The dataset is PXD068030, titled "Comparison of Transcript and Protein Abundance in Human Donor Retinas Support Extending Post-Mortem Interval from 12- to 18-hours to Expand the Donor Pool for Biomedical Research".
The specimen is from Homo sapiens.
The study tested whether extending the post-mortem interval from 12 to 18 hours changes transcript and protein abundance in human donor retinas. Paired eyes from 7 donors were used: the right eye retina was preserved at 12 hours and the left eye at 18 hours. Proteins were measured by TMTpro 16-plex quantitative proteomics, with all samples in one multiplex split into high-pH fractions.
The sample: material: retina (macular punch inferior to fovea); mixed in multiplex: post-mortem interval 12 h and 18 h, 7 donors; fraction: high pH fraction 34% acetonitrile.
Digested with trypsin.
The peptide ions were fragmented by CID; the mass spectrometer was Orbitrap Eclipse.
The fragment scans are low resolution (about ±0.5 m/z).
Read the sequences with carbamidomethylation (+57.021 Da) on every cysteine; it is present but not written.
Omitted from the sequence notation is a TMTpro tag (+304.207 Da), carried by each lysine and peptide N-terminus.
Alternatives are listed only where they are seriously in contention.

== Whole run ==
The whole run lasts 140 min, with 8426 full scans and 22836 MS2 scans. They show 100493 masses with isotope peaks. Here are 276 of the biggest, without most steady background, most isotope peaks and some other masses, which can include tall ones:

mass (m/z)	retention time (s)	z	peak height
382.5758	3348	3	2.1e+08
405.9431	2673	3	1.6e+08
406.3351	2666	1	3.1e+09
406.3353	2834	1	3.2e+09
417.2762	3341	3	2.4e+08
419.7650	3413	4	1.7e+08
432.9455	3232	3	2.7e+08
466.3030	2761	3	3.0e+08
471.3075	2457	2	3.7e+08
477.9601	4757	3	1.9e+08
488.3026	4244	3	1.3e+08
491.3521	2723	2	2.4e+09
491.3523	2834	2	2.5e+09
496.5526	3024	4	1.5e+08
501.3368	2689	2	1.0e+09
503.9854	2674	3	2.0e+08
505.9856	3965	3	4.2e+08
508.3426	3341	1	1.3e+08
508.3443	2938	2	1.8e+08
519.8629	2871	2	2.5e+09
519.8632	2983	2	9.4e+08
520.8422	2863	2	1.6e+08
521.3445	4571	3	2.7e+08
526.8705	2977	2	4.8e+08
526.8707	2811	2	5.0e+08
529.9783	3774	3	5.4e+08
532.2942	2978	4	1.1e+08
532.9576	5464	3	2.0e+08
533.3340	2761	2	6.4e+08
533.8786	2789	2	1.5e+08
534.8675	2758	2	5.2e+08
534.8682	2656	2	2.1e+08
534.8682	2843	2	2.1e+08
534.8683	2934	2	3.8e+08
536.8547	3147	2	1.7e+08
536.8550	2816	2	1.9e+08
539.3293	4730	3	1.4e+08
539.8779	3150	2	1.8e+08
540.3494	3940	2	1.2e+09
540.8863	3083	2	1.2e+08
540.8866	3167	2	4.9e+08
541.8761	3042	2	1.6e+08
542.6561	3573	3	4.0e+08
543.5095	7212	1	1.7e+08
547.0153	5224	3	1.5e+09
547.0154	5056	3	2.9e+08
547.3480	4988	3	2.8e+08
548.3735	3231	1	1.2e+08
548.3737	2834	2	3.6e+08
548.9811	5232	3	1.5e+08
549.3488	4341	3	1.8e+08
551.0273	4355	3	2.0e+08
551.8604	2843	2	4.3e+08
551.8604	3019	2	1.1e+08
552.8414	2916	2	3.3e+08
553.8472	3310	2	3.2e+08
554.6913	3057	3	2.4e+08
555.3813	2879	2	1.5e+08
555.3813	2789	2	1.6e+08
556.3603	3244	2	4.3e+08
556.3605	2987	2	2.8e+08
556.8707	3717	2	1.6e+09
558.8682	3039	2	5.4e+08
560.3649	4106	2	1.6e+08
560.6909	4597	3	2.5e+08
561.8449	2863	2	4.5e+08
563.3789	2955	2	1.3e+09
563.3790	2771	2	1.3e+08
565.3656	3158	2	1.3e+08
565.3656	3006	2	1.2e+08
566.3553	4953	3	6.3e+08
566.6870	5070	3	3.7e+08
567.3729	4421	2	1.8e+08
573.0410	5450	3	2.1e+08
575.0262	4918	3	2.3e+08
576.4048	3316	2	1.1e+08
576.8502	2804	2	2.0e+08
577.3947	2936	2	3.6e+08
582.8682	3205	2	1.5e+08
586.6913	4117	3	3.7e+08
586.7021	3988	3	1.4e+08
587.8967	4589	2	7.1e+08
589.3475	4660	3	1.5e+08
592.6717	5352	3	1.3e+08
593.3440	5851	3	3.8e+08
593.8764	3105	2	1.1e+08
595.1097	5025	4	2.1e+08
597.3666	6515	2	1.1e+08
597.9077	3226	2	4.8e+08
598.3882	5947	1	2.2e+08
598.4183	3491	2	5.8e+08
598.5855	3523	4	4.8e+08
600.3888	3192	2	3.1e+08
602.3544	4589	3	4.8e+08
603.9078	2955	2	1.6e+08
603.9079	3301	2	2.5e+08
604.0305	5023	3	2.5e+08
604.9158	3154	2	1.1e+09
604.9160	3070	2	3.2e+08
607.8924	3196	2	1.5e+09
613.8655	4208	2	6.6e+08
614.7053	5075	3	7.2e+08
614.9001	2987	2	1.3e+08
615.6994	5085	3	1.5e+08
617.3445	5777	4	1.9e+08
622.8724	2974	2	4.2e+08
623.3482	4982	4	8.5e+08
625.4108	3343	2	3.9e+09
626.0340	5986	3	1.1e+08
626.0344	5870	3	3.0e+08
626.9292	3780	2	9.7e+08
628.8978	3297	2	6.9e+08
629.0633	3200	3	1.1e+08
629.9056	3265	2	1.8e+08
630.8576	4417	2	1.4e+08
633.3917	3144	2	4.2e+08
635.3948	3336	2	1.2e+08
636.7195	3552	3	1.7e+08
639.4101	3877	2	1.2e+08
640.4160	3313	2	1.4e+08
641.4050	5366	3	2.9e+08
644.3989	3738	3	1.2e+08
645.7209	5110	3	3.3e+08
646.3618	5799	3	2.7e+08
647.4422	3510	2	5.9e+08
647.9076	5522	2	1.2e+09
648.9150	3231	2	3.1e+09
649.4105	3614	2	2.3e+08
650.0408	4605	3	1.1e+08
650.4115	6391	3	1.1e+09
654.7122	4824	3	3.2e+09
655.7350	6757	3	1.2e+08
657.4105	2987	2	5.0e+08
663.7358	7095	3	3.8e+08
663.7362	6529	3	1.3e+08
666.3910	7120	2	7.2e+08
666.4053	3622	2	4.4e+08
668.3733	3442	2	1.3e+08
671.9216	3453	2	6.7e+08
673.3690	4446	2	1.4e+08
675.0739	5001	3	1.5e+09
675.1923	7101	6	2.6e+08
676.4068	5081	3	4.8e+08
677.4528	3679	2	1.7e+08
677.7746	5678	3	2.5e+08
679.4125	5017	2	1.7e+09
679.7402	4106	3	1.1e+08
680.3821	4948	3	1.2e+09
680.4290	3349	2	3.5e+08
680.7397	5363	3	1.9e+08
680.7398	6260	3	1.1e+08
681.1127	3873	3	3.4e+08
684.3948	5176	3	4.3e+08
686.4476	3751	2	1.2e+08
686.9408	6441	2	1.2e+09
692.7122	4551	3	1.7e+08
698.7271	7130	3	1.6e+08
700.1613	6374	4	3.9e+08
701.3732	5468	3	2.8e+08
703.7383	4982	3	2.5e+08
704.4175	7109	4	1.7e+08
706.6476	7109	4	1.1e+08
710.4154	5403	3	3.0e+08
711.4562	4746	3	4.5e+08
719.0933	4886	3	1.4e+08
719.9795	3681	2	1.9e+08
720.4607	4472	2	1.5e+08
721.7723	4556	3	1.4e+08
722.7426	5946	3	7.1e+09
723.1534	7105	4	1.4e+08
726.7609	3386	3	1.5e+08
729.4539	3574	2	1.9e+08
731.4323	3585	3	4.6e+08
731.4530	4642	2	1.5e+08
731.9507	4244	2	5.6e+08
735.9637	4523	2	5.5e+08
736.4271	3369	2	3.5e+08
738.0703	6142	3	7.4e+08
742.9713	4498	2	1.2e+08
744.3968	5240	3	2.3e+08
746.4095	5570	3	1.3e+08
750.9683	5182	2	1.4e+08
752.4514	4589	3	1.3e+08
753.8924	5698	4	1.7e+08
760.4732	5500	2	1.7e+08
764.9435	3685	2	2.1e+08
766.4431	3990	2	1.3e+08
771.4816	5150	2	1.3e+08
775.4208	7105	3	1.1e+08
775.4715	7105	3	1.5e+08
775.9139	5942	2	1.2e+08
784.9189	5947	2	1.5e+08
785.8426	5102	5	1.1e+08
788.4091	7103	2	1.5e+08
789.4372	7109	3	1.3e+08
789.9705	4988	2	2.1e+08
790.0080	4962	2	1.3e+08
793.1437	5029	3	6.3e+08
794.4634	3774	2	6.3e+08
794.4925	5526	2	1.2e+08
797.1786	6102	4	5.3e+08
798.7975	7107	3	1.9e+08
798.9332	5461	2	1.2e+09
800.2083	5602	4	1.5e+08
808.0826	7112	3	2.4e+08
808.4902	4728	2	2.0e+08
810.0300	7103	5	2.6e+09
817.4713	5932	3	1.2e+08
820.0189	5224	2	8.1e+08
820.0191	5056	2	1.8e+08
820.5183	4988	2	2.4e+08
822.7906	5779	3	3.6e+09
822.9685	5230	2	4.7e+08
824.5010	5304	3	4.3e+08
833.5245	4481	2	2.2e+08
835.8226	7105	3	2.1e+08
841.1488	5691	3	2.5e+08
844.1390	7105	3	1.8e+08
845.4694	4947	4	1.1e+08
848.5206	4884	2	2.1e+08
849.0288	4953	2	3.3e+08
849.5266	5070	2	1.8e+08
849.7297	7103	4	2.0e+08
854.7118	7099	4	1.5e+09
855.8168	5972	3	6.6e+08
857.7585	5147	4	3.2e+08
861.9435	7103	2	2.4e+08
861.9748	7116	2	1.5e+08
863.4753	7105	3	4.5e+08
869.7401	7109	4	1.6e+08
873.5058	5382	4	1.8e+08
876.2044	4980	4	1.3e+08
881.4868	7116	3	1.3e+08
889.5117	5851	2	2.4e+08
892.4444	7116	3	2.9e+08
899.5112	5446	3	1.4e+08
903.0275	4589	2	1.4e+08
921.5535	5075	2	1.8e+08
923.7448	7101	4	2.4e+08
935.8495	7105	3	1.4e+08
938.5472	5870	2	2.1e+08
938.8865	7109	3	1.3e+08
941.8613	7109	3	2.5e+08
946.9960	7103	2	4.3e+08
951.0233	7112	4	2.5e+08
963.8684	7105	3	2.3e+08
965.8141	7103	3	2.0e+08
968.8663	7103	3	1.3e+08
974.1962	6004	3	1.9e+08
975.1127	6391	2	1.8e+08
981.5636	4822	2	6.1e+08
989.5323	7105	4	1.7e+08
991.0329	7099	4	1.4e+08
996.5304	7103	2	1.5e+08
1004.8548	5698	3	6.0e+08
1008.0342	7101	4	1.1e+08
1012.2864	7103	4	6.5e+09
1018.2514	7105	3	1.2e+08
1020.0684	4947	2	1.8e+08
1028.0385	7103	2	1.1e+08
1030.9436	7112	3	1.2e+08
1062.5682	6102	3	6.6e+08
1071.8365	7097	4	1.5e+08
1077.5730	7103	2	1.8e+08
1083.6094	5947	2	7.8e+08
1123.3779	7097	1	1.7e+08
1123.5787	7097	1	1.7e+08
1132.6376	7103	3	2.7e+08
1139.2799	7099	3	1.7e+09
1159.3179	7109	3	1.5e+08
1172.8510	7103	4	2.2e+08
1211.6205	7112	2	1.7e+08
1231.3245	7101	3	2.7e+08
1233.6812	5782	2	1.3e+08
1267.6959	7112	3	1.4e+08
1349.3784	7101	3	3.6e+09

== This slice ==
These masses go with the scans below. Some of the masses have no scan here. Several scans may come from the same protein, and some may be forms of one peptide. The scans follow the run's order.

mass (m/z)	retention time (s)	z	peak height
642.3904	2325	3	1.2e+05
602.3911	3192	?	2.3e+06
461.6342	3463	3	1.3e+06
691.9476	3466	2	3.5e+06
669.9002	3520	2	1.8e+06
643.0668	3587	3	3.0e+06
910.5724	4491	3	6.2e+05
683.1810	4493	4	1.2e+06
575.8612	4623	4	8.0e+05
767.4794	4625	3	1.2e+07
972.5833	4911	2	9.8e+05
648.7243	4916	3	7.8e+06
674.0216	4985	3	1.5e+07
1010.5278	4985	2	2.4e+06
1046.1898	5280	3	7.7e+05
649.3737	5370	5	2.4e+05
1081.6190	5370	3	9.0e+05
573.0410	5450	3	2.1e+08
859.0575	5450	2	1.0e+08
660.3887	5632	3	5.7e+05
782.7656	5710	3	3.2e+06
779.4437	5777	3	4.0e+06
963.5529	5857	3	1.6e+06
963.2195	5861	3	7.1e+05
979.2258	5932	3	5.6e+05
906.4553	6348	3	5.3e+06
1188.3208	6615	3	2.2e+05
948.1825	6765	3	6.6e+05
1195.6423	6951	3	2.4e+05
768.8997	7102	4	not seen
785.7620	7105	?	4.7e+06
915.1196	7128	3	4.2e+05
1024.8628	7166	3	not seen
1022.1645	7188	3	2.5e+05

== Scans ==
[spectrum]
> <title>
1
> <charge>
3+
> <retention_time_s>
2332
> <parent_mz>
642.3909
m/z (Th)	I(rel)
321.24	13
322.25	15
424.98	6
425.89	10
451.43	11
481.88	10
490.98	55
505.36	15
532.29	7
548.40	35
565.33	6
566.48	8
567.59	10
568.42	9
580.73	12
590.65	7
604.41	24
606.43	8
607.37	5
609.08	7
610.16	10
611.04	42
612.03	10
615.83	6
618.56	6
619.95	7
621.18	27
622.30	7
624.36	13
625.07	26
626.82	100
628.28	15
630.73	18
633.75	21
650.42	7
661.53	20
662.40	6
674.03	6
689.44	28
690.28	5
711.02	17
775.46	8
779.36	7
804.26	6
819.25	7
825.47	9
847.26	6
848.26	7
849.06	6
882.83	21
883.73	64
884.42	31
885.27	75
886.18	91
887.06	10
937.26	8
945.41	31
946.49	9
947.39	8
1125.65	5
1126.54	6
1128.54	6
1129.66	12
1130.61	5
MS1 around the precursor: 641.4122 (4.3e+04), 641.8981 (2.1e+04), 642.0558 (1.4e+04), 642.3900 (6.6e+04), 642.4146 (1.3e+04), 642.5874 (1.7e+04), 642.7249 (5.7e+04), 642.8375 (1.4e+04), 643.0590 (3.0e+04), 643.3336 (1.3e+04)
Hits:
  AEVPEDKPK | 0.99
Source protein: Heat shock 70 kDa protein 4L (HSPA4L, O95757)
What each peak is: 490.98 [y3++], 548.40 [y2], 945.41 [b6], 689.44 [b7++], 604.41 [b3], 661.53 [y6++], 711.02 [y7++], 505.36 [b2], 451.43 [y1], 946.49 [b6 isotope], 775.46 [y8++]

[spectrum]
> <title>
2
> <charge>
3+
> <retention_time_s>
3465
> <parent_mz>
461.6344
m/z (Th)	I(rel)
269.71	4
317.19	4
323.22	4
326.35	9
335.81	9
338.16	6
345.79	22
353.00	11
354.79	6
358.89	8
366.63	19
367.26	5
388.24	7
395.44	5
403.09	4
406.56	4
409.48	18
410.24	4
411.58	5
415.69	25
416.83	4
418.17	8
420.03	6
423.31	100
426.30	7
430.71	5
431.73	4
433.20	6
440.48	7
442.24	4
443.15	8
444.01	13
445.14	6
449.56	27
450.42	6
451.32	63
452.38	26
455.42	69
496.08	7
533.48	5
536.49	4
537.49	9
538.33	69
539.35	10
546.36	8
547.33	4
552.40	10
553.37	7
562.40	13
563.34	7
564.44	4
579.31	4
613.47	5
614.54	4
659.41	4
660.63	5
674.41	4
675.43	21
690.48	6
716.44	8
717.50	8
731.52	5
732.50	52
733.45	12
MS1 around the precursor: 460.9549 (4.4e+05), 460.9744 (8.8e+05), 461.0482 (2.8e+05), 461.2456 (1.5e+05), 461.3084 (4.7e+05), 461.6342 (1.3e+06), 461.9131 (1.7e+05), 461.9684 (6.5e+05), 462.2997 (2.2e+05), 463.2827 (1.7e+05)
Hits:
  VSALGLSK | 0.99
Source protein: Inactive tyrosine-protein kinase 7 (PTK7, Q13308)
What each peak is: 423.31 [b6++], 538.33 [y2], 451.32 [y1], 732.50 [b5], 452.38 [y1 isotope], 345.79 [y4-H2O++], 675.43 [b4], 366.63 [b5++], 562.40 [b3], 733.45 [b5 isotope], 539.35 [y2 isotope], 326.35 [y3++]

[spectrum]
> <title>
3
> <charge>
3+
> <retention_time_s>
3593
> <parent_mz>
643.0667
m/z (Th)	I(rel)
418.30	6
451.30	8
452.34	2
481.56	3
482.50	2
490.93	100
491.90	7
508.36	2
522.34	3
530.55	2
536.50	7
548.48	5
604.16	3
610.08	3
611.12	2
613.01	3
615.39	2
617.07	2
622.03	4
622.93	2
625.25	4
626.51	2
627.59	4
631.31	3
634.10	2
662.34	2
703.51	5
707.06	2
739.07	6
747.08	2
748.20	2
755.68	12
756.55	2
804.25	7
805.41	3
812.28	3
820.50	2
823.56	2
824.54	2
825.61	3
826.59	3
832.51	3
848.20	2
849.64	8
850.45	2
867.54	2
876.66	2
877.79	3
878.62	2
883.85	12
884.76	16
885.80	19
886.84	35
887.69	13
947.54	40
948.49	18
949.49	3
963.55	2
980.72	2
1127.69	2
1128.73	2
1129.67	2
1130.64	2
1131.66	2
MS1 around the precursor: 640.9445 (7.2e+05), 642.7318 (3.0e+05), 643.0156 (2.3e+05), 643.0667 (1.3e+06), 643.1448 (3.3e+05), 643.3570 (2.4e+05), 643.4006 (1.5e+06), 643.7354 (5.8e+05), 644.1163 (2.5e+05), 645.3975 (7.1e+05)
Hits:
  LWVEDPKK | 0.99
Source protein: Serine/threonine-protein kinase WNK2 (WNK2, Q9Y3S1) (or a close relative)
What each peak is: 490.93 [y3++], 947.54 [b5], 948.49 [b5 isotope], 755.68 [y7++], 451.30 [y1], 739.07 [b7++], 418.30 [b1], 548.48 [y4++], 703.51 [b3], 832.51 [b4], 613.01 [y5++], 662.34 [y6++], 980.72 [y3], 452.34 [y1 isotope]

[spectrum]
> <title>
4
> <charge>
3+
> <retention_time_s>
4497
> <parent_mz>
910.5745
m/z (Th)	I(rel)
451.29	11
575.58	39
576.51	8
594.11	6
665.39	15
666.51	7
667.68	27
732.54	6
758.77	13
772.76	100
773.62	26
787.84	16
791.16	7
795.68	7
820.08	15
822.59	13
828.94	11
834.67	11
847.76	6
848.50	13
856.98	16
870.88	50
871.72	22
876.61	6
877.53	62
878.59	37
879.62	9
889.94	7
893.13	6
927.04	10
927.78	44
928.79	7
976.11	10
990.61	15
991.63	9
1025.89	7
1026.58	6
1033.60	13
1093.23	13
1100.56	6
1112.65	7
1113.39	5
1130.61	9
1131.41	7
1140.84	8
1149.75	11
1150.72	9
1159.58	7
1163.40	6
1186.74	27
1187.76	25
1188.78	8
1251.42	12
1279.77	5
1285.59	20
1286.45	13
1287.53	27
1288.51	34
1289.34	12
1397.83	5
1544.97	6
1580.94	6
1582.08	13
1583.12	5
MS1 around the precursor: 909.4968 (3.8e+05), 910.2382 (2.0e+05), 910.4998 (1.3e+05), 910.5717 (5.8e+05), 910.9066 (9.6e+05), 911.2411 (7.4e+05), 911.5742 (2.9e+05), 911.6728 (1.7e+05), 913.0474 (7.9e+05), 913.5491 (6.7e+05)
Hits:
  TTPLKPSPLPVIPDTIK | 0.99
Source protein: E3 ubiquitin-protein ligase HUWE1 (HUWE1, Q7Z6Z7)
What each peak is: 772.76 [b9++], 877.53 [y5], 870.88 [b11++], 575.58 [b5++], 878.59 [y5 isotope], 667.68 [b7++], 1186.74 [y8], 1187.76 [y8 isotope], 990.61 [y6], 665.39 [y3], 1033.60 [b14++], 451.29 [y1], 1149.75 [b5], 927.04 [b12++], 976.11 [b13++], 991.63 [y6 isotope], 1150.72 [b5 isotope], 791.16 [y12++], 666.51 [y3 isotope], 1580.94 [y12], 594.11 [y8++]

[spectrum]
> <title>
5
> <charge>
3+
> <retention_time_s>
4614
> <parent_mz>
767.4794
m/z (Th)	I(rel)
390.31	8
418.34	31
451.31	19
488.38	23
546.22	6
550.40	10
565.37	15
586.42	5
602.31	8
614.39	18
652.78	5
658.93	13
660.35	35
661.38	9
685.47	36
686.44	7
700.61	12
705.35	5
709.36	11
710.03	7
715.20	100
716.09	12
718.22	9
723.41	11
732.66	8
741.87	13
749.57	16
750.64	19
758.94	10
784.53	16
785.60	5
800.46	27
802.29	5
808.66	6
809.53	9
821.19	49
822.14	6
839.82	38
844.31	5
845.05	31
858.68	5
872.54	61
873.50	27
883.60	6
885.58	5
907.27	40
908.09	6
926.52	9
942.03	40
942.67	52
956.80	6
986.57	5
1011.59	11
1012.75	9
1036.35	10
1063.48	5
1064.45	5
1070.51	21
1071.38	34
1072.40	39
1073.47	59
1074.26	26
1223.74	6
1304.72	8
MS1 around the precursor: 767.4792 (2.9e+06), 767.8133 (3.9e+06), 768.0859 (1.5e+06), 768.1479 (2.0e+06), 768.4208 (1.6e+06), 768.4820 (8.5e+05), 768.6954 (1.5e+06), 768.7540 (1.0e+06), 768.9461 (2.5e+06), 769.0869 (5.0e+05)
Hits:
  LPAVVVLKPDGDVLTR | 0.99
Source protein: Nucleoredoxin-like protein 1 (NXNL1, Q96CM4)
What each peak is: 715.20 [b8++], 872.54 [y8], 821.19 [b10++], 942.03 [y15++], 907.27 [b12++], 685.47 [b4], 660.35 [y6], 418.34 [b1], 873.50 [y8 isotope], 488.38 [y4], 784.53 [b5], 700.61 [y10-H2O++], 709.36 [y10++], 758.94 [y11++], 661.38 [y6 isotope], 390.31 [a1], 1304.72 [y9], 686.44 [b4 isotope], 808.66 [y12++], 883.60 [b6], 956.80 [b13++], 785.60 [b5 isotope], 586.42 [b3], 652.78 [y9++]

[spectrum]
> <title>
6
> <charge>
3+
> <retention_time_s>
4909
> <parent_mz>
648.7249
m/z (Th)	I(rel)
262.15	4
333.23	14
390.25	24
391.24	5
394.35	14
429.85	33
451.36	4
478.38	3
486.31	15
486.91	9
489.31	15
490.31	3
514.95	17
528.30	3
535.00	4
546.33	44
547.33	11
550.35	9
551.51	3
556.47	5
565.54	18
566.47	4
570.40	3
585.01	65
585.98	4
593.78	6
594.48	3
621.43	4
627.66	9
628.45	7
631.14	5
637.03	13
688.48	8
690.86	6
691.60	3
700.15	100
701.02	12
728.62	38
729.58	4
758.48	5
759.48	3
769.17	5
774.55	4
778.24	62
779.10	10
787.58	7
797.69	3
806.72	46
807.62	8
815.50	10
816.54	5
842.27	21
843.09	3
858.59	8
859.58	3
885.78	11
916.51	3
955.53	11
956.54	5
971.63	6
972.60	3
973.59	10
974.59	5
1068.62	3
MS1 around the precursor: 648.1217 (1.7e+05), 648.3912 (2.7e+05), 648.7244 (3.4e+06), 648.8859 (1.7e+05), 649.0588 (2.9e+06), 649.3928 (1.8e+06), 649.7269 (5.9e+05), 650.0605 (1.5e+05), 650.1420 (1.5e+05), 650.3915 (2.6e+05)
Hits:
  LAAGAVALGTGLVGVGASR | 0.99
Source protein: Rod outer segment membrane protein 1 (ROM1, Q03395)
What each peak is: 700.15 [b13++], 585.01 [b11-H2O++], 778.24 [b15++], 806.72 [b16++], 546.33 [y6], 728.62 [y17++ or b14++], 429.85 [b7++], 390.25 [y4], 842.27 [b17++], 565.54 [b10++], 514.95 [b9++], 489.31 [y5], 394.35 [b6++], 333.23 [y3], 547.33 [y6 isotope], 955.53 [y11-H2O], 885.78 [b18++], 815.50 [y9], 973.59 [y11], 858.59 [b7], 688.48 [b5], 787.58 [b6], 971.63 [b8], 758.48 [y8], 816.54 [y9 isotope], 391.24 [y4 isotope], 974.59 [y11 isotope], 262.15 [y2], 490.31 [y5 isotope], 916.51 [y10], 1068.62 [y12-H2O], 972.60 [b8 isotope], 859.58 [b7 isotope], 759.48 [y8 isotope], 528.30 [y6-H2O]

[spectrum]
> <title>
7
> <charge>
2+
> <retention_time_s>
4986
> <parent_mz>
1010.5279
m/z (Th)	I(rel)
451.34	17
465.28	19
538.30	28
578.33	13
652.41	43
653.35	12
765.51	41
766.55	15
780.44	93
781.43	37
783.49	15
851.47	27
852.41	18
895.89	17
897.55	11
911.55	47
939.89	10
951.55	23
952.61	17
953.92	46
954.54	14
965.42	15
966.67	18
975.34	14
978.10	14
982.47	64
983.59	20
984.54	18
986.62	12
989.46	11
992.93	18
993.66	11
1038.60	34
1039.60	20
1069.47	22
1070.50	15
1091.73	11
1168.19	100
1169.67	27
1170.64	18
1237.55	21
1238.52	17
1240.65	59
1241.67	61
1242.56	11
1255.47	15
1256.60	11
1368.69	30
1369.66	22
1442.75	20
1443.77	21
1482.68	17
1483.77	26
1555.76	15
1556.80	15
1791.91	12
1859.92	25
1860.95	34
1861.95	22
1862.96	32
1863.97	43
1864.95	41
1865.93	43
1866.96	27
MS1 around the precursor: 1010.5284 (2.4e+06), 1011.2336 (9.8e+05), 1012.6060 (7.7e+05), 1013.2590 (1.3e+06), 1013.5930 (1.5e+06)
Hits:
  CISDAMSWLNSK | 0.99
Source protein: Heat shock 70 kDa protein 4L (HSPA4L, O95757)
What each peak is: 780.44 [b4], 982.47 [b6], 1240.65 [y8], 652.41 [y3], 765.51 [y4], 781.43 [b4 isotope], 1038.60 [y6], 1368.69 [b9], 538.30 [y2], 851.47 [b5], 1169.67 [y7], 951.55 [y5], 1069.47 [b7], 1369.66 [b9 isotope], 1443.77 [y10 isotope], 1237.55 [b8-H2O], 983.59 [b6 isotope], 1442.75 [y10], 1039.60 [y6 isotope], 465.28 [b1], 852.41 [b5 isotope], 1170.64 [y7 isotope], 952.61 [y5 isotope], 1238.52 [b8-H2O isotope], 451.34 [y1], 1482.68 [b10], 1556.80 [y11 isotope], 766.55 [y4 isotope], 1070.50 [b7 isotope], 1255.47 [b8], 1555.76 [y11], 578.33 [b2], 653.35 [y3 isotope], 1256.60 [b8 isotope]

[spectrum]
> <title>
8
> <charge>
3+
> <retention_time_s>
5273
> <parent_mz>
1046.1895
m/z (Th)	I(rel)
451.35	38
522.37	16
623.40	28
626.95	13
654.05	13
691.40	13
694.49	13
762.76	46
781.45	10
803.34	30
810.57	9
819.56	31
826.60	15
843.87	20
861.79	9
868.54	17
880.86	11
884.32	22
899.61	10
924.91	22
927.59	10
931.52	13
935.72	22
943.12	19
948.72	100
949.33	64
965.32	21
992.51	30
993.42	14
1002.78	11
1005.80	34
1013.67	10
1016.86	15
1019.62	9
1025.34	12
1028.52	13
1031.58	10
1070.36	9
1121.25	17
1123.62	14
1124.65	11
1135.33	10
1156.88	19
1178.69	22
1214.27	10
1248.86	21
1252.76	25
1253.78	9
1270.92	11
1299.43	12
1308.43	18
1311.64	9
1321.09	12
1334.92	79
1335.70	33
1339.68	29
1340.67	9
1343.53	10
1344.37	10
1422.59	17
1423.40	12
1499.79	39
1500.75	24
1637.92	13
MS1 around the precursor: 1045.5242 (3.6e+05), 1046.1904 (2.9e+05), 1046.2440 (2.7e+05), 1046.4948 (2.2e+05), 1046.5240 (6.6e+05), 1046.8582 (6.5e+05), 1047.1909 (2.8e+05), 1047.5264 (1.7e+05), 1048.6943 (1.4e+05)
Hits:
  CIISTIMESCPSTSSFYSSATAK | 0.99
Source protein: E3 ubiquitin-protein ligase HUWE1 (HUWE1, Q7Z6Z7)
What each peak is: 1334.92 [b22-H2O++], 1499.79 [b10], 451.35 [y1], 819.56 [y13++], 992.51 [b6], 1339.68 [b9], 623.40 [y3], 1252.76 [b8], 1500.75 [b10 isotope], 1178.69 [y8], 943.12 [y15++], 1308.43 [b21++], 868.54 [y6], 522.37 [y2], 1123.62 [b7], 993.42 [b6 isotope], 691.40 [b3], 1637.92 [y13], 694.49 [y4], 1124.65 [b7 isotope], 927.59 [b14-H2O++], 1135.33 [b17++], 781.45 [y5], 1343.53 [b22++], 899.61 [y14++], 1031.58 [y7], 1340.67 [b9 isotope], 1253.78 [b8 isotope], 810.57 [y13-H2O++]

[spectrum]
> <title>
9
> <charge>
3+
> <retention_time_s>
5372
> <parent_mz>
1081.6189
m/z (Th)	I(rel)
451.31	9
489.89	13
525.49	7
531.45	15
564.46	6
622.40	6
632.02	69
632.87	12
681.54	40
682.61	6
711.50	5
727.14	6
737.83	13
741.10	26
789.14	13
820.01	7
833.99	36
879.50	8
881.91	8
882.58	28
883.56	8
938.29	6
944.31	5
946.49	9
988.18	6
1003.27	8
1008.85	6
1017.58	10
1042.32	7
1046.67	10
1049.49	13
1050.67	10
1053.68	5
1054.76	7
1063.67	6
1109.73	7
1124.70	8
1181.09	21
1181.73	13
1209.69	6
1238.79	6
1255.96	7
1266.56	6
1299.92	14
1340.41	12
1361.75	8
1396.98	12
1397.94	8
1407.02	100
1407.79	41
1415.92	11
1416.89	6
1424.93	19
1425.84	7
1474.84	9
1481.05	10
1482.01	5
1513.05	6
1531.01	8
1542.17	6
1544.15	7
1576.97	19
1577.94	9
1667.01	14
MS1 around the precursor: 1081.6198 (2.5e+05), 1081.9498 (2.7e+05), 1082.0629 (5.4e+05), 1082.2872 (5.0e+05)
Hits:
  KVNESSLNWPQLENIGNFIK | 0.99
Source protein: Calponin-3 (CNN3, Q15417)
What each peak is: 833.99 [b9++], 1181.09 [b15++], 1576.97 [y11], 1667.01 [b9], 789.14 [y11++], 1340.41 [b18++], 1396.98 [b19++], 1481.05 [b8], 451.31 [y1], 946.49 [b11++], 1577.94 [y11 isotope], 1003.27 [b12++], 881.91 [y12++], 1124.70 [b14++], 1109.73 [y7], 1209.69 [b16++], 1238.79 [y8], 564.46 [y2], 1482.01 [b8 isotope], 711.50 [y3]

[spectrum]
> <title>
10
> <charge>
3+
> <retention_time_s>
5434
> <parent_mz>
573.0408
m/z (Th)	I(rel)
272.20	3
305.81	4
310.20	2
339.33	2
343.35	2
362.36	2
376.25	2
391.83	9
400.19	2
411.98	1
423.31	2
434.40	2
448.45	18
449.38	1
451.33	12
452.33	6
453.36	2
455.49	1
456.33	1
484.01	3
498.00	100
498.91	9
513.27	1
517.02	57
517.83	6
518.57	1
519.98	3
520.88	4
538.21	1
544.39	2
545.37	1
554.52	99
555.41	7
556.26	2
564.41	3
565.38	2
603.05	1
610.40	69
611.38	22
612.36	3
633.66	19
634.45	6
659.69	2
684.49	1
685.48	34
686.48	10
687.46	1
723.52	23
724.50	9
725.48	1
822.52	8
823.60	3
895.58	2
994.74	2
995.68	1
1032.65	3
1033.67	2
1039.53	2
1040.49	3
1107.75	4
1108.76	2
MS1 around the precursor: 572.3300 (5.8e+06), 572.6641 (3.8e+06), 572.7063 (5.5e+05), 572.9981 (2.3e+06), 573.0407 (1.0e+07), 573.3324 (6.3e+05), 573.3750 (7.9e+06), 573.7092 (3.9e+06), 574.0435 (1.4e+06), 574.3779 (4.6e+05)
Hits:
  APVLPLVLPLQPR | 0.99
Source protein: Rod outer segment membrane protein 1 (ROM1, Q03395)
What each peak is: 498.00 [b7++], 554.52 [b8++], 610.40 [y5], 517.02 [y9++], 685.48 [b4], 723.52 [y6], 611.38 [y5 isotope], 448.45 [b6++], 686.48 [b4 isotope], 391.83 [b5++], 724.50 [y6 isotope], 822.52 [y7], 1107.75 [b8], 305.81 [y5++], 823.60 [y7 isotope], 272.20 [y2], 564.41 [y10-H2O++], 1032.65 [y9], 362.36 [y6++], 895.58 [b6], 1033.67 [y9 isotope], 1108.76 [b8 isotope]

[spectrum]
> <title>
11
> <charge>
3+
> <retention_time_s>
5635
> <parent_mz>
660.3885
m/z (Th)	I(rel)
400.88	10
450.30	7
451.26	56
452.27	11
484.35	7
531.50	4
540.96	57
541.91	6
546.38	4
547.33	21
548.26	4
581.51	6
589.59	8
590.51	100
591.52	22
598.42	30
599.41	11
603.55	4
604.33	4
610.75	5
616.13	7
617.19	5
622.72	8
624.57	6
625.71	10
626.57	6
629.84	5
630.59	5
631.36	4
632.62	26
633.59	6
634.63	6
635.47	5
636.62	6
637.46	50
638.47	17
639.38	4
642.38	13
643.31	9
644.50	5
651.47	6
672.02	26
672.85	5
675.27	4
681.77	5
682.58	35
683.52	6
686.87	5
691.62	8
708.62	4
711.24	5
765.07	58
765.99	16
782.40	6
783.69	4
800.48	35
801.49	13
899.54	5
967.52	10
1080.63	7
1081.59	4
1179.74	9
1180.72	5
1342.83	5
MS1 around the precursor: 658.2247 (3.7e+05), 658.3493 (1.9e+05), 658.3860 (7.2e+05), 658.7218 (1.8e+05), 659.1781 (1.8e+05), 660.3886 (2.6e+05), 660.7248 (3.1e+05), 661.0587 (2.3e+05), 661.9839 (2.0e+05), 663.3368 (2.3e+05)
Hits:
  TLLYDGLVYWK | 0.99
Source protein: Rho guanine nucleotide exchange factor 28 (ARHGEF28, Q8N1W1)
What each peak is: 590.51 [b8++], 765.07 [b10++], 540.96 [b7++], 451.26 [y1], 637.46 [y2], 800.48 [y3], 672.02 [b9++], 638.47 [y2 isotope], 801.49 [y3 isotope], 452.27 [y1 isotope], 400.88 [y3++], 967.52 [b6], 1179.74 [b8], 484.35 [b6++], 450.30 [y4++], 1080.63 [b7], 1342.83 [b9], 1180.72 [b8 isotope], 899.54 [y4], 1081.59 [b7 isotope]

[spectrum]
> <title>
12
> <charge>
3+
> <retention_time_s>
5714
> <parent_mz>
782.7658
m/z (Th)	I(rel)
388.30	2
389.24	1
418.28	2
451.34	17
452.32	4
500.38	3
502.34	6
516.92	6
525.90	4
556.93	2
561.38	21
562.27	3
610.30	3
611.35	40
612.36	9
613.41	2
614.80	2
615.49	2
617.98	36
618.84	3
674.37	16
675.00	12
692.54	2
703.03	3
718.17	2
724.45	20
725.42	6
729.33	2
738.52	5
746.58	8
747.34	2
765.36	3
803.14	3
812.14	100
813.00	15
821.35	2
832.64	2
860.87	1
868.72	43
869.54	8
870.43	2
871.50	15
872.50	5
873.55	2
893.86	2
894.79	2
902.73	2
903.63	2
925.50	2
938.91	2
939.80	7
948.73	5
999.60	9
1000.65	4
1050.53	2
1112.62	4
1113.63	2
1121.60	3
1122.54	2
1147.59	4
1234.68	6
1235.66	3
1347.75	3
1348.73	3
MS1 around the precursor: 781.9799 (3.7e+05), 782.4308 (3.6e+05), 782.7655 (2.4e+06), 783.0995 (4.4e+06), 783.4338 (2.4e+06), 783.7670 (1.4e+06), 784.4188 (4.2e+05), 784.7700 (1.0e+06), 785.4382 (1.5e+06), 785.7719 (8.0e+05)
Hits:
  EVCGAGTAAILQFLCK | 0.99
Source protein: E3 ubiquitin-protein ligase LRSAM1 (LRSAM1, Q6UWE0)
What each peak is: 812.14 [b13++], 868.72 [b14++], 611.35 [y2], 617.98 [b10++], 561.38 [b9++], 724.45 [y3], 451.34 [y1], 674.37 [b11++], 871.50 [y4], 999.60 [y5], 612.36 [y2 isotope], 516.92 [b8-H2O++], 725.42 [y3 isotope], 1234.68 [b10], 738.52 [b12++], 872.50 [y4 isotope], 1112.62 [y6], 1000.65 [y5 isotope], 525.90 [b8++], 452.32 [y1 isotope], 1121.60 [b9], 1235.66 [b10 isotope], 1347.75 [b11], 500.38 [y5++], 1348.73 [b11 isotope], 821.35 [b5], 1122.54 [b9 isotope], 1050.53 [b8], 1113.63 [y6 isotope]

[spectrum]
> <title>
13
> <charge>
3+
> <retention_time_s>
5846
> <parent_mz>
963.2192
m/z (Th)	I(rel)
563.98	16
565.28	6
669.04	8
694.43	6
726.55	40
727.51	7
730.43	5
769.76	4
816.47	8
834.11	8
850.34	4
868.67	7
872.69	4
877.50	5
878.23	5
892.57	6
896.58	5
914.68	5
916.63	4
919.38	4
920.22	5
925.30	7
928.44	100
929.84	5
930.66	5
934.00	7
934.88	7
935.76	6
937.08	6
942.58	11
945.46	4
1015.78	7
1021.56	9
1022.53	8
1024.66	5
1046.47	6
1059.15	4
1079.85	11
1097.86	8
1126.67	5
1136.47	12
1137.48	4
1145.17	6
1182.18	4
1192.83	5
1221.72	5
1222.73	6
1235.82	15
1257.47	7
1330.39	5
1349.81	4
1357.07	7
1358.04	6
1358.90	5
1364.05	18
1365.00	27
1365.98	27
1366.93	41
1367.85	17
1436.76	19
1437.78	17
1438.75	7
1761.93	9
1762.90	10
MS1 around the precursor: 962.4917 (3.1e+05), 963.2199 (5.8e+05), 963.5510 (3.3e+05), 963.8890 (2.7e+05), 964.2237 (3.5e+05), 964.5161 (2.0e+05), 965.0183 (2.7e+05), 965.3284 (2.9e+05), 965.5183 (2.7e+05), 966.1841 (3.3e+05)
Hits:
  LFEKPLDSQSIYQLIEISR | 0.99
Source protein: Secretogranin-2 (SCG2, P13521)
What each peak is: 726.55 [b7++], 1436.76 [y12], 1437.78 [y12 isotope], 563.98 [b4++], 1235.82 [y18++], 1136.47 [b14++], 1079.85 [b13++], 1762.90 [y15 isotope], 1021.56 [y8], 1761.93 [y15], 1097.86 [y16++], 669.04 [b6++], 834.11 [b9++], 1015.78 [b12++], 1257.47 [b16++], 934.00 [b11++], 694.43 [b3], 565.28 [b2], 1192.83 [b15++], 1221.72 [y10], 877.50 [b10++], 730.43 [y6], 1126.67 [b4], 1349.81 [y11]

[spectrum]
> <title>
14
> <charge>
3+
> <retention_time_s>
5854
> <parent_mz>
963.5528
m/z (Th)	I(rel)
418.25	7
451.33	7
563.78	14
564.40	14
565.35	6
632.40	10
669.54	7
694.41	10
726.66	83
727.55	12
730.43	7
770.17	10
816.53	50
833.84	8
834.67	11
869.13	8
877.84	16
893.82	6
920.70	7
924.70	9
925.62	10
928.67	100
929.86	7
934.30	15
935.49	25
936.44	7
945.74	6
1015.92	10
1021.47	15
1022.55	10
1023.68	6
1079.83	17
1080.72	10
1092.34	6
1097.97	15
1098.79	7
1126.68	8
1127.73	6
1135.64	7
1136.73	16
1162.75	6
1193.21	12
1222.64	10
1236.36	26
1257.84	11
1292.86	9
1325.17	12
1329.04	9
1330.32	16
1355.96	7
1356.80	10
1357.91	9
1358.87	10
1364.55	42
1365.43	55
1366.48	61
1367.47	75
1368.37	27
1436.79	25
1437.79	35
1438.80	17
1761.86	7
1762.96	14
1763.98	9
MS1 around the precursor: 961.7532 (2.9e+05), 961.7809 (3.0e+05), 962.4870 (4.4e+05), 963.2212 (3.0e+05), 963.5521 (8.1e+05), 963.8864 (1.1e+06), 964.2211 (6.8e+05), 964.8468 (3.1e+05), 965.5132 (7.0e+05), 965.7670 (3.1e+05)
Relative to scan 13, this peptide measures about 1.00 Da heavier. The peaks in common include that scan's b10++, b11++, b12++, b14++, b15++, b16++, y6 and y16++.
Hits:
  LFEKPLDSQSIYQ[+0.9840]LIEISR | 0.75
  LFEKPLDSQ[+0.9840]SIYQLIEISR | 0.15
Too few site-determining ions to place the modification firmly.
Source protein: Secretogranin-2 (SCG2, P13521)
What each peak is (first sequence): 726.66 [b7++], 1437.79 [y12], 1236.36 [y18++], 1438.80 [y12 isotope], 1136.73 [b14++], 877.84 [b10++], 1097.97 [y16++], 934.30 [b11++], 1762.96 [y15], 563.78 [b4++], 1193.21 [b15++], 1257.84 [b16++], 1222.64 [y10], 770.17 [b8++], 1015.92 [b12++], 694.41 [b3], 1763.98 [y15 isotope], 1126.68 [b4], 1135.64 [y9], 418.25 [b1], 730.43 [y6], 1162.75 [y17++]

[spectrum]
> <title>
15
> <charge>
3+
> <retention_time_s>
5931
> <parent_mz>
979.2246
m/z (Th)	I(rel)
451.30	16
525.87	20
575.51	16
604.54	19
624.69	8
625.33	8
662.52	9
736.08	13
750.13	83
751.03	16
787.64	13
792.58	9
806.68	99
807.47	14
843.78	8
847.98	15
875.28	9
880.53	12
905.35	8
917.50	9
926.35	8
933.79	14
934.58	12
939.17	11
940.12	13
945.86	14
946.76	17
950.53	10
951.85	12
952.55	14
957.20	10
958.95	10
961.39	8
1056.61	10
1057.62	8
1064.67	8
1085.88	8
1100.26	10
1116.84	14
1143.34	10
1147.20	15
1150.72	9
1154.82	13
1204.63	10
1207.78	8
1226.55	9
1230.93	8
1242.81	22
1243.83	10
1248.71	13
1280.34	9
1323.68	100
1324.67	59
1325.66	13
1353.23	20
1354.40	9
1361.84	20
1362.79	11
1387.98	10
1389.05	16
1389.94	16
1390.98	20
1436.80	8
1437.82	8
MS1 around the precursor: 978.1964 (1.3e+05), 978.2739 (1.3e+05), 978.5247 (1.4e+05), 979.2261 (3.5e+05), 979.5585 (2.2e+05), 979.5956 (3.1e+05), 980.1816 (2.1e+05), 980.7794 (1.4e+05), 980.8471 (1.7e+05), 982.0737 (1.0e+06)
Hits:
  AVSFIGNGVVIHLPGLFEEAEK as its M+1 isotope | 0.85
  anything else | 0.15
Source protein: Adenylosuccinate synthetase isozyme 1 (ADSS1, Q8N142)
What each peak is: 1323.68 [y9], 806.68 [b13++], 750.13 [b12++], 1324.67 [y9 isotope], 1242.81 [b21++], 1361.84 [b11], 451.30 [y1], 787.64 [y11++], 1248.71 [b10], 940.12 [b16++], 1362.79 [b11 isotope], 1056.61 [y6], 1226.55 [y8], 662.52 [y9++], 1280.34 [y21++], 1437.82 [y10 isotope], 1436.80 [y10], 1057.62 [y6 isotope], 624.69 [b10++], 1230.93 [y20++]

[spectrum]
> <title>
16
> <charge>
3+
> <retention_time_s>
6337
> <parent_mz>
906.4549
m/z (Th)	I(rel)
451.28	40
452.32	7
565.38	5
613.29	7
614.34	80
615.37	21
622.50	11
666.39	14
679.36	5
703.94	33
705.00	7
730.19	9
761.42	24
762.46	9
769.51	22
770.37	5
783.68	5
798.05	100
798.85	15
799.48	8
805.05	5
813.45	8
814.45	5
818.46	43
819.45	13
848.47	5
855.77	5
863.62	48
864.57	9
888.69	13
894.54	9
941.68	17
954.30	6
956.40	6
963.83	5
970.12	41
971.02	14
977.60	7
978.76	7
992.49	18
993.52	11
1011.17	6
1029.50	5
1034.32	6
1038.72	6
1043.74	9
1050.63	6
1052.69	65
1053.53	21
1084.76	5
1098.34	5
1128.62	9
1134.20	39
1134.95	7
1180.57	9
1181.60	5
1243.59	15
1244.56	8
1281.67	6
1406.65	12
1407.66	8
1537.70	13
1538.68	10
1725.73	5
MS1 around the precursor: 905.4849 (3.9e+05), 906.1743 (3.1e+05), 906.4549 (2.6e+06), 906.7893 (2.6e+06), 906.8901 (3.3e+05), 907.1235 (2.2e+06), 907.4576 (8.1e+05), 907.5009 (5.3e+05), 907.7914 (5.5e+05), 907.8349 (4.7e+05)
Hits:
  TFIFSDLDYMGMSSGFYK | 0.99
Source protein: Tryptophan--tRNA ligase, cytoplasmic (WARS1, P23381)
What each peak is: 798.05 [b11++], 614.34 [y2], 1052.69 [b16++], 863.62 [b12++], 818.46 [y4], 970.12 [b15-H2O++], 451.28 [y1], 1134.20 [b17++], 703.94 [b9++], 761.42 [y3], 769.51 [b10++], 615.37 [y2 isotope], 992.49 [y6], 941.68 [b14-H2O++], 1243.59 [b8], 666.39 [b3], 1537.70 [b10], 819.45 [y4 isotope], 1406.65 [b9], 622.50 [b8++], 993.52 [y6 isotope], 1538.68 [b10 isotope], 1043.74 [b16-H2O++], 1128.62 [b7], 1180.57 [y8], 762.46 [y3 isotope], 813.45 [b4], 1407.66 [b9 isotope], 1244.56 [b8 isotope], 452.32 [y1 isotope], 1181.60 [y8 isotope], 814.45 [b4 isotope], 1725.73 [b12]

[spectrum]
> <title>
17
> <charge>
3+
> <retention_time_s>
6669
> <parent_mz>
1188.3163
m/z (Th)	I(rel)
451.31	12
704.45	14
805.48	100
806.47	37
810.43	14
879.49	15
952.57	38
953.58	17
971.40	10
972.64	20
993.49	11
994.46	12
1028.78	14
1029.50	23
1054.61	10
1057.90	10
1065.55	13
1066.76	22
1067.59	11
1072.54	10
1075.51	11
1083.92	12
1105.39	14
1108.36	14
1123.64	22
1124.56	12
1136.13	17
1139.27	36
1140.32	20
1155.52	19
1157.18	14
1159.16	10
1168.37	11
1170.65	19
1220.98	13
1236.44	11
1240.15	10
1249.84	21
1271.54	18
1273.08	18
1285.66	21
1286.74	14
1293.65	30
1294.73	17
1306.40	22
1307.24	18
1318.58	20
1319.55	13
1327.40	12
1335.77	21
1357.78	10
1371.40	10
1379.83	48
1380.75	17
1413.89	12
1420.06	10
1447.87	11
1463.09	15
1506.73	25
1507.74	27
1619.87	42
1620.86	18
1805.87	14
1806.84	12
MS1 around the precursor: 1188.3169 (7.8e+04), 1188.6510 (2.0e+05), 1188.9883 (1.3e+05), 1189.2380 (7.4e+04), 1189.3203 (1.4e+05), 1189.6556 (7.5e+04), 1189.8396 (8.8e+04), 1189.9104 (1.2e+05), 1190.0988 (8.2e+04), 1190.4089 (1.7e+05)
Hits:
  YLQTALEGLGGVIDAGGETQGYLFPSGLK | 0.90
Source protein: Rod outer segment membrane protein 1 (ROM1, Q03395)
What each peak is: 805.48 [y5], 1379.83 [b24++], 1619.87 [b13], 952.57 [y6], 806.47 [y5 isotope], 1139.27 [b20++], 1293.65 [b9], 1507.74 [b12 isotope], 1506.73 [b12], 1029.50 [y17++], 1306.40 [b23++], 1123.64 [b7], 1285.66 [y9], 1249.84 [b22++], 972.64 [y16++], 1620.86 [b13 isotope], 953.58 [y6 isotope], 1294.73 [b9 isotope], 879.49 [y14++], 810.43 [b4], 1805.87 [b15], 1286.74 [y9 isotope], 1065.55 [y7], 1220.98 [y22++], 451.31 [y1], 1124.56 [b7 isotope], 1413.89 [y10], 994.46 [b6], 1806.84 [b15 isotope], 1075.51 [b19++], 1168.37 [b21++], 1159.16 [b21-H2O++]

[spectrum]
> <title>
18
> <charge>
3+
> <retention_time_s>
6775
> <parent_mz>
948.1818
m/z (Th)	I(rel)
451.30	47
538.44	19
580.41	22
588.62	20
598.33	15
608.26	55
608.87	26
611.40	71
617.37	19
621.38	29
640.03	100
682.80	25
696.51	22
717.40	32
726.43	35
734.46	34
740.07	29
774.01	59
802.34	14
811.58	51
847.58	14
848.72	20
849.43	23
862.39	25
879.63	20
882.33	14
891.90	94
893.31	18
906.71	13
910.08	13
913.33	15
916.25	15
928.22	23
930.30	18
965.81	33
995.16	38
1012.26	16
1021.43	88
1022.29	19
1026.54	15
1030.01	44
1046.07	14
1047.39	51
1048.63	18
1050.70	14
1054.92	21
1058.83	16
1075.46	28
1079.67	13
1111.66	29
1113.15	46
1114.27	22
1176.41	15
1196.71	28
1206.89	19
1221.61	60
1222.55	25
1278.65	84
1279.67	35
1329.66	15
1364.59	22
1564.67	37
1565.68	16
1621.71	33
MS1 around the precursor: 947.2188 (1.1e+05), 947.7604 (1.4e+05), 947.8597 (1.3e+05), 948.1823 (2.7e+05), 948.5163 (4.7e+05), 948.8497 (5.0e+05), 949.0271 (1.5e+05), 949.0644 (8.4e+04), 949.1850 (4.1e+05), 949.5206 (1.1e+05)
Hits:
  NWIEEVTGMSIGPN[+0.9840]FQLGLK | 0.85
  NWIEEVTGMSIGPNFQ[+0.9840]LGLK | 0.05
Too few site-determining ions to place the modification firmly.
Source protein: Calponin-3 (CNN3, Q15417)
What each peak is (first sequence): 640.03 [y9++], 1278.65 [y9], 611.40 [y8++], 1221.61 [y8], 774.01 [b11-H2O++], 811.58 [b12++], 451.30 [y1], 1564.67 [b11], 726.43 [b10++], 1279.67 [y9 isotope], 734.46 [y4], 1621.71 [b12], 717.40 [b10-H2O++ or y4-NH3], 1111.66 [b17++], 621.38 [y3], 740.07 [y11++], 1196.71 [b19++], 1075.46 [b6], 862.39 [y5], 1222.55 [y8 isotope], 682.80 [b9++], 1364.59 [b9], 696.51 [y10++], 1054.92 [b16++], 617.37 [b8++], 1565.68 [b11 isotope], 1176.41 [b7], 1046.07 [b16-H2O++], 802.34 [b12-H2O++]

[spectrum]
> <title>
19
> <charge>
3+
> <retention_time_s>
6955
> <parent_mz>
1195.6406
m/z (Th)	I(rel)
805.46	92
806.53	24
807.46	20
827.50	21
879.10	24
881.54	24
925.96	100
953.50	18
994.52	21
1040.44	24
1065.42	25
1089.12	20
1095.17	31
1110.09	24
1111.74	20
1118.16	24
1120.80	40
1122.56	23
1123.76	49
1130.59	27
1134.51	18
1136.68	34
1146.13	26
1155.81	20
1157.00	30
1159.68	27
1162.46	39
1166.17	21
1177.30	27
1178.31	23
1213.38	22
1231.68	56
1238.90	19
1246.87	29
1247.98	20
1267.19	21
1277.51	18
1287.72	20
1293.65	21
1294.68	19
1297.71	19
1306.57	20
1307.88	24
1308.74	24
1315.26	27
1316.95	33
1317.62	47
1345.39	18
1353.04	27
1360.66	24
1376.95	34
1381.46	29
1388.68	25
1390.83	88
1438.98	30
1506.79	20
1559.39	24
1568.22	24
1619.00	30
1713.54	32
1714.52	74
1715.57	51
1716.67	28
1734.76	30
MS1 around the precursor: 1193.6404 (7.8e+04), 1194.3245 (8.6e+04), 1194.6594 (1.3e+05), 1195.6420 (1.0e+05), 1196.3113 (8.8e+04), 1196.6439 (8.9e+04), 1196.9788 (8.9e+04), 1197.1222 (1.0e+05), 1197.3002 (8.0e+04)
Hits: unidentified

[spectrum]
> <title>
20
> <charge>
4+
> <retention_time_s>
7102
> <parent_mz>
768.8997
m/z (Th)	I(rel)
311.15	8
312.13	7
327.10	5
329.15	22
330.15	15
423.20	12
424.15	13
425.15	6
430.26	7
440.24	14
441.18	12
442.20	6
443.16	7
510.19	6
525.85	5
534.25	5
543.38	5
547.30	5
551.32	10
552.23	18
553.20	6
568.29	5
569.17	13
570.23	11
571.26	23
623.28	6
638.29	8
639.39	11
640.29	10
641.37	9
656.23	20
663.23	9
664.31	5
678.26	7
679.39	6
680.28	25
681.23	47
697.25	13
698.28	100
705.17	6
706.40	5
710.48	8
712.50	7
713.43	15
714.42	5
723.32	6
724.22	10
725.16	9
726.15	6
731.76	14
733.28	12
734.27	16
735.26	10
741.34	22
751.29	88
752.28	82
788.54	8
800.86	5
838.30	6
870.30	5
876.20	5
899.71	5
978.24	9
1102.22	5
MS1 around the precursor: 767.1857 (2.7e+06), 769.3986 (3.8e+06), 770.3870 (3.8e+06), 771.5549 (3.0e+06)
Hits:
  NQYCTFNDDIQGTASVAVAGLLAALR | 0.90
Source protein: NADP-dependent malic enzyme (ME1, P48163)
What each peak is: 713.43 [y7], 639.39 [y6-NH3], 978.24 [y20++], 710.48 [b3], 430.26 [y4], 870.30 [b4], 543.38 [y5], 714.42 [y7 isotope], 547.30 [b2], 1102.22 [y22++]

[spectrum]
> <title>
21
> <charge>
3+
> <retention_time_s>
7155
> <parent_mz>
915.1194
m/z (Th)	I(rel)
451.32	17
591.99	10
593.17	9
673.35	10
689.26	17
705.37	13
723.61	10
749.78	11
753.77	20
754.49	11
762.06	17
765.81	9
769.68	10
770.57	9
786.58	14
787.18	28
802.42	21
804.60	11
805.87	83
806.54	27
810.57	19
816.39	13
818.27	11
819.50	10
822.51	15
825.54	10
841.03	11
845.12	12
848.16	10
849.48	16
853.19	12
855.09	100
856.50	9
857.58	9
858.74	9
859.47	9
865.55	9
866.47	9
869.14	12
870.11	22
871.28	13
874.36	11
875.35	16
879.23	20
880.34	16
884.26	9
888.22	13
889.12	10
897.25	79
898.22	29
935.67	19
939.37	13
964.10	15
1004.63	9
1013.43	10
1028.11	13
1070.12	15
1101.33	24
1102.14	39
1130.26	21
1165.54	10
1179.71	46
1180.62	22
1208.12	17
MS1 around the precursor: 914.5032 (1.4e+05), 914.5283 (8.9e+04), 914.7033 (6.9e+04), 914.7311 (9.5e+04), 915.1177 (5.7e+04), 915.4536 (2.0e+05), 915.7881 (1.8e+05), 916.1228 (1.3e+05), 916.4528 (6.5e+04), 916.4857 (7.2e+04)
Hits:
  AFM[+15.9949]EALQAGADISMIGQFGVGFY | 0.30
  AFMEALQAGADISM[+15.9949]IGQFGVGFY | 0.30
  anything else | 0.40
Too few site-determining ions to place the modification firmly.
Source protein: Heat shock protein HSP 90-alpha (HSP90AA1, P07900) (or a close relative), if the peptide is right
What each peak is (first sequence): 1179.71 [b20++], 1130.26 [b19++], 879.23 [b14++], 935.67 [b15++], 1208.12 [b21++], 689.26 [y6], 964.10 [b16++], 1028.11 [b17++], 874.36 [y8], 1165.54 [b8-NH3]

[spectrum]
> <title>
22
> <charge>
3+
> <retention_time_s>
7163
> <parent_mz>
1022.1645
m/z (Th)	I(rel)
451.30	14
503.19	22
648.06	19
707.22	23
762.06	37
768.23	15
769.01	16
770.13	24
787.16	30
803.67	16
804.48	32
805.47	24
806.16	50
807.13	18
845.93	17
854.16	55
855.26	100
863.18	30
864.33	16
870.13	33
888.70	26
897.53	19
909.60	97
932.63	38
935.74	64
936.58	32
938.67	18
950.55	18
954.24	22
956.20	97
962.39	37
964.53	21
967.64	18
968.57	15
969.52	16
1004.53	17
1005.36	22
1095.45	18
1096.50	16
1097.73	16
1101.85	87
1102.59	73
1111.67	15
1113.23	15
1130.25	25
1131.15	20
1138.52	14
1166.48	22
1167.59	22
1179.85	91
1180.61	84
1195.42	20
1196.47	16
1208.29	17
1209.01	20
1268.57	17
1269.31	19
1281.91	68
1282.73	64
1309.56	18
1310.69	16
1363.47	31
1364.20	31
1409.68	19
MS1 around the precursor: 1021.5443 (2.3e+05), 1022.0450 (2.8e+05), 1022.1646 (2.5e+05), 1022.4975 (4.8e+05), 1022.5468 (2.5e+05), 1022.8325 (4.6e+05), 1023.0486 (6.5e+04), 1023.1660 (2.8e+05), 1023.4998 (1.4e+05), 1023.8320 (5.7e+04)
Hits:
  AFMEALQAGADISM[+15.9949]IGQFGVGFYSAY | 0.90
Source protein: Heat shock protein HSP 90-alpha (HSP90AA1, P07900) (or a close relative)
What each peak is: 1179.85 [b20++], 1101.85 [b18++], 1281.91 [b22++], 935.74 [b15++], 854.16 [b5], 806.16 [y7], 1363.47 [b23++], 863.18 [y8], 1130.25 [b19++], 707.22 [y6], 1166.48 [b8], 503.19 [y4], 1195.42 [y11], 1409.68 [b11], 807.13 [y7 isotope], 1095.45 [b7], 1208.29 [b21++], 864.33 [y8 isotope], 1196.47 [y11 isotope], 1138.52 [y10 or a8]

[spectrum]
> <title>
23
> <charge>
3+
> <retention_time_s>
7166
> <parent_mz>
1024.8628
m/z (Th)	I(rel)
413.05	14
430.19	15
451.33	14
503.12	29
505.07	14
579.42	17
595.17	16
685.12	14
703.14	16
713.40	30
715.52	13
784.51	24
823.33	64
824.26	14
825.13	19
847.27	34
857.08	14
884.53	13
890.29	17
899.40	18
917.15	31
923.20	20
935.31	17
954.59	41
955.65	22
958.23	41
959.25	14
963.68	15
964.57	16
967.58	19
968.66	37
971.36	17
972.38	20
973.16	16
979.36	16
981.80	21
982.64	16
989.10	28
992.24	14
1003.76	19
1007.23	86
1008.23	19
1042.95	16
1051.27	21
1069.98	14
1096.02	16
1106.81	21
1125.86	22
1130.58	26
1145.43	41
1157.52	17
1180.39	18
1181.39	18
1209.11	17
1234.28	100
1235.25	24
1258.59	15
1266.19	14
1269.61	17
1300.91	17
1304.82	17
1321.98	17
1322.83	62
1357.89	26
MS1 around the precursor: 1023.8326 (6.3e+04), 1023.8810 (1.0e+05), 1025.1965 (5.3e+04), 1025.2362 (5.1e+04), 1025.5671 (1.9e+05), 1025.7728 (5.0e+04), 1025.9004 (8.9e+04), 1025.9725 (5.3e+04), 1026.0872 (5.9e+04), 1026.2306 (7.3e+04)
Hits:
  NQYCTFNDDIQGTASVAVAGLLAALR | 0.60
  anything else | 0.40
Source protein: NADP-dependent malic enzyme (ME1, P48163), if the peptide is right
What each peak is: 1145.43 [b18++], 954.59 [y10], 958.23 [b14-H2O++], 713.40 [y7], 1357.89 [b23++], 784.51 [y8], 955.65 [y10 isotope], 971.36 [b5], 1209.11 [b20++], 430.19 [y4]

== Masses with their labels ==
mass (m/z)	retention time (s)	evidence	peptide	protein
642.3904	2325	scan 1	AEVPEDKPK	HSPA4L
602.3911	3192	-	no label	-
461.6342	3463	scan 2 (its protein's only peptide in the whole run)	VSALGLSK	PTK7 (rests on one peptide)
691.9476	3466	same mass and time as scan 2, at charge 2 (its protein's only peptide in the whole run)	VSALGLSK	PTK7 (rests on one peptide)
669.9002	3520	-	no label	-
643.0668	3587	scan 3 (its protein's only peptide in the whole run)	LWVEDPKK	WNK2 (or a close relative) (rests on one peptide)
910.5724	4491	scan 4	TTPLKPSPLPVIPDTIK	HUWE1
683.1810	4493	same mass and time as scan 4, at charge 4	TTPLKPSPLPVIPDTIK	HUWE1
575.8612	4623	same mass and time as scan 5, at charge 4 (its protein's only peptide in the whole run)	LPAVVVLKPDGDVLTR	NXNL1 (rests on one peptide)
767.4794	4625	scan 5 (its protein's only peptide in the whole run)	LPAVVVLKPDGDVLTR	NXNL1 (rests on one peptide)
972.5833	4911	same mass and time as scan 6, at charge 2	LAAGAVALGTGLVGVGASR	ROM1
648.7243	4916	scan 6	LAAGAVALGTGLVGVGASR	ROM1
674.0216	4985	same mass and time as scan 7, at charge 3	CISDAMSWLNSK	HSPA4L
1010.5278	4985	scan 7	CISDAMSWLNSK	HSPA4L
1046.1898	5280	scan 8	CIISTIMESCPSTSSFYSSATAK	HUWE1
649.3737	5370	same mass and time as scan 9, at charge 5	KVNESSLNWPQLENIGNFIK	CNN3
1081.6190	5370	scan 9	KVNESSLNWPQLENIGNFIK	CNN3
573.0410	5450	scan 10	APVLPLVLPLQPR	ROM1
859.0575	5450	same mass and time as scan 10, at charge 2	APVLPLVLPLQPR	ROM1
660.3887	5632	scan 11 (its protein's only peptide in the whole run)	TLLYDGLVYWK	ARHGEF28 (rests on one peptide)
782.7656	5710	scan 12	EVCGAGTAAILQFLCK	LRSAM1
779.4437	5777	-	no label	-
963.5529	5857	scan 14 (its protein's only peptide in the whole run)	LFEKPLDSQSIYQ[+0.9840]LIEISR (site uncertain)	SCG2 (rests on one peptide)
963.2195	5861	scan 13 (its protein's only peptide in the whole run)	LFEKPLDSQSIYQLIEISR	SCG2 (rests on one peptide)
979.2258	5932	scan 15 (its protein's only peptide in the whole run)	AVSFIGNGVVIHLPGLFEEAEK as its M+1 isotope	ADSS1 (rests on one peptide)
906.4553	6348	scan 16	TFIFSDLDYMGMSSGFYK	WARS1
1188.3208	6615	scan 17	YLQTALEGLGGVIDAGGETQGYLFPSGLK	ROM1
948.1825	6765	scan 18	NWIEEVTGMSIGPN[+0.9840]FQLGLK (site uncertain)	CNN3
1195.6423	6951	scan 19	no label	-
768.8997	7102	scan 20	NQYCTFNDDIQGTASVAVAGLLAALR	ME1
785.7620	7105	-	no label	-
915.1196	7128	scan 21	AFM[+15.9949]EALQAGADISMIGQFGVGFY (only a guess)	HSP90AA1 (or a close relative), if the peptide is right
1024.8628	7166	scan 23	NQYCTFNDDIQGTASVAVAGLLAALR (uncertain)	ME1, if the peptide is right
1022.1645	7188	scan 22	AFMEALQAGADISM[+15.9949]IGQFGVGFYSAY	HSP90AA1 (or a close relative)

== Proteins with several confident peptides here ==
- Scans 1 and 7: 2 peptides of Heat shock 70 kDa protein 4L (HSPA4L, O95757). These scans cover residues 740-751 and 793-801 of its 839 residues.
- Scans 4 and 8: 2 peptides of E3 ubiquitin-protein ligase HUWE1 (HUWE1, Q7Z6Z7). These scans cover residues 1927-1943 and 2181-2203 of its 4374 residues.
- Scans 6, 10 and 17: 3 peptides of Rod outer segment membrane protein 1 (ROM1, Q03395). These scans cover residues 2-14, 67-85 and 288-316 of its 351 residues.
- Scans 9 and 18: 2 peptides of Calponin-3 (CNN3, Q15417). These scans cover residues 34-53 and 72-91 of its 329 residues.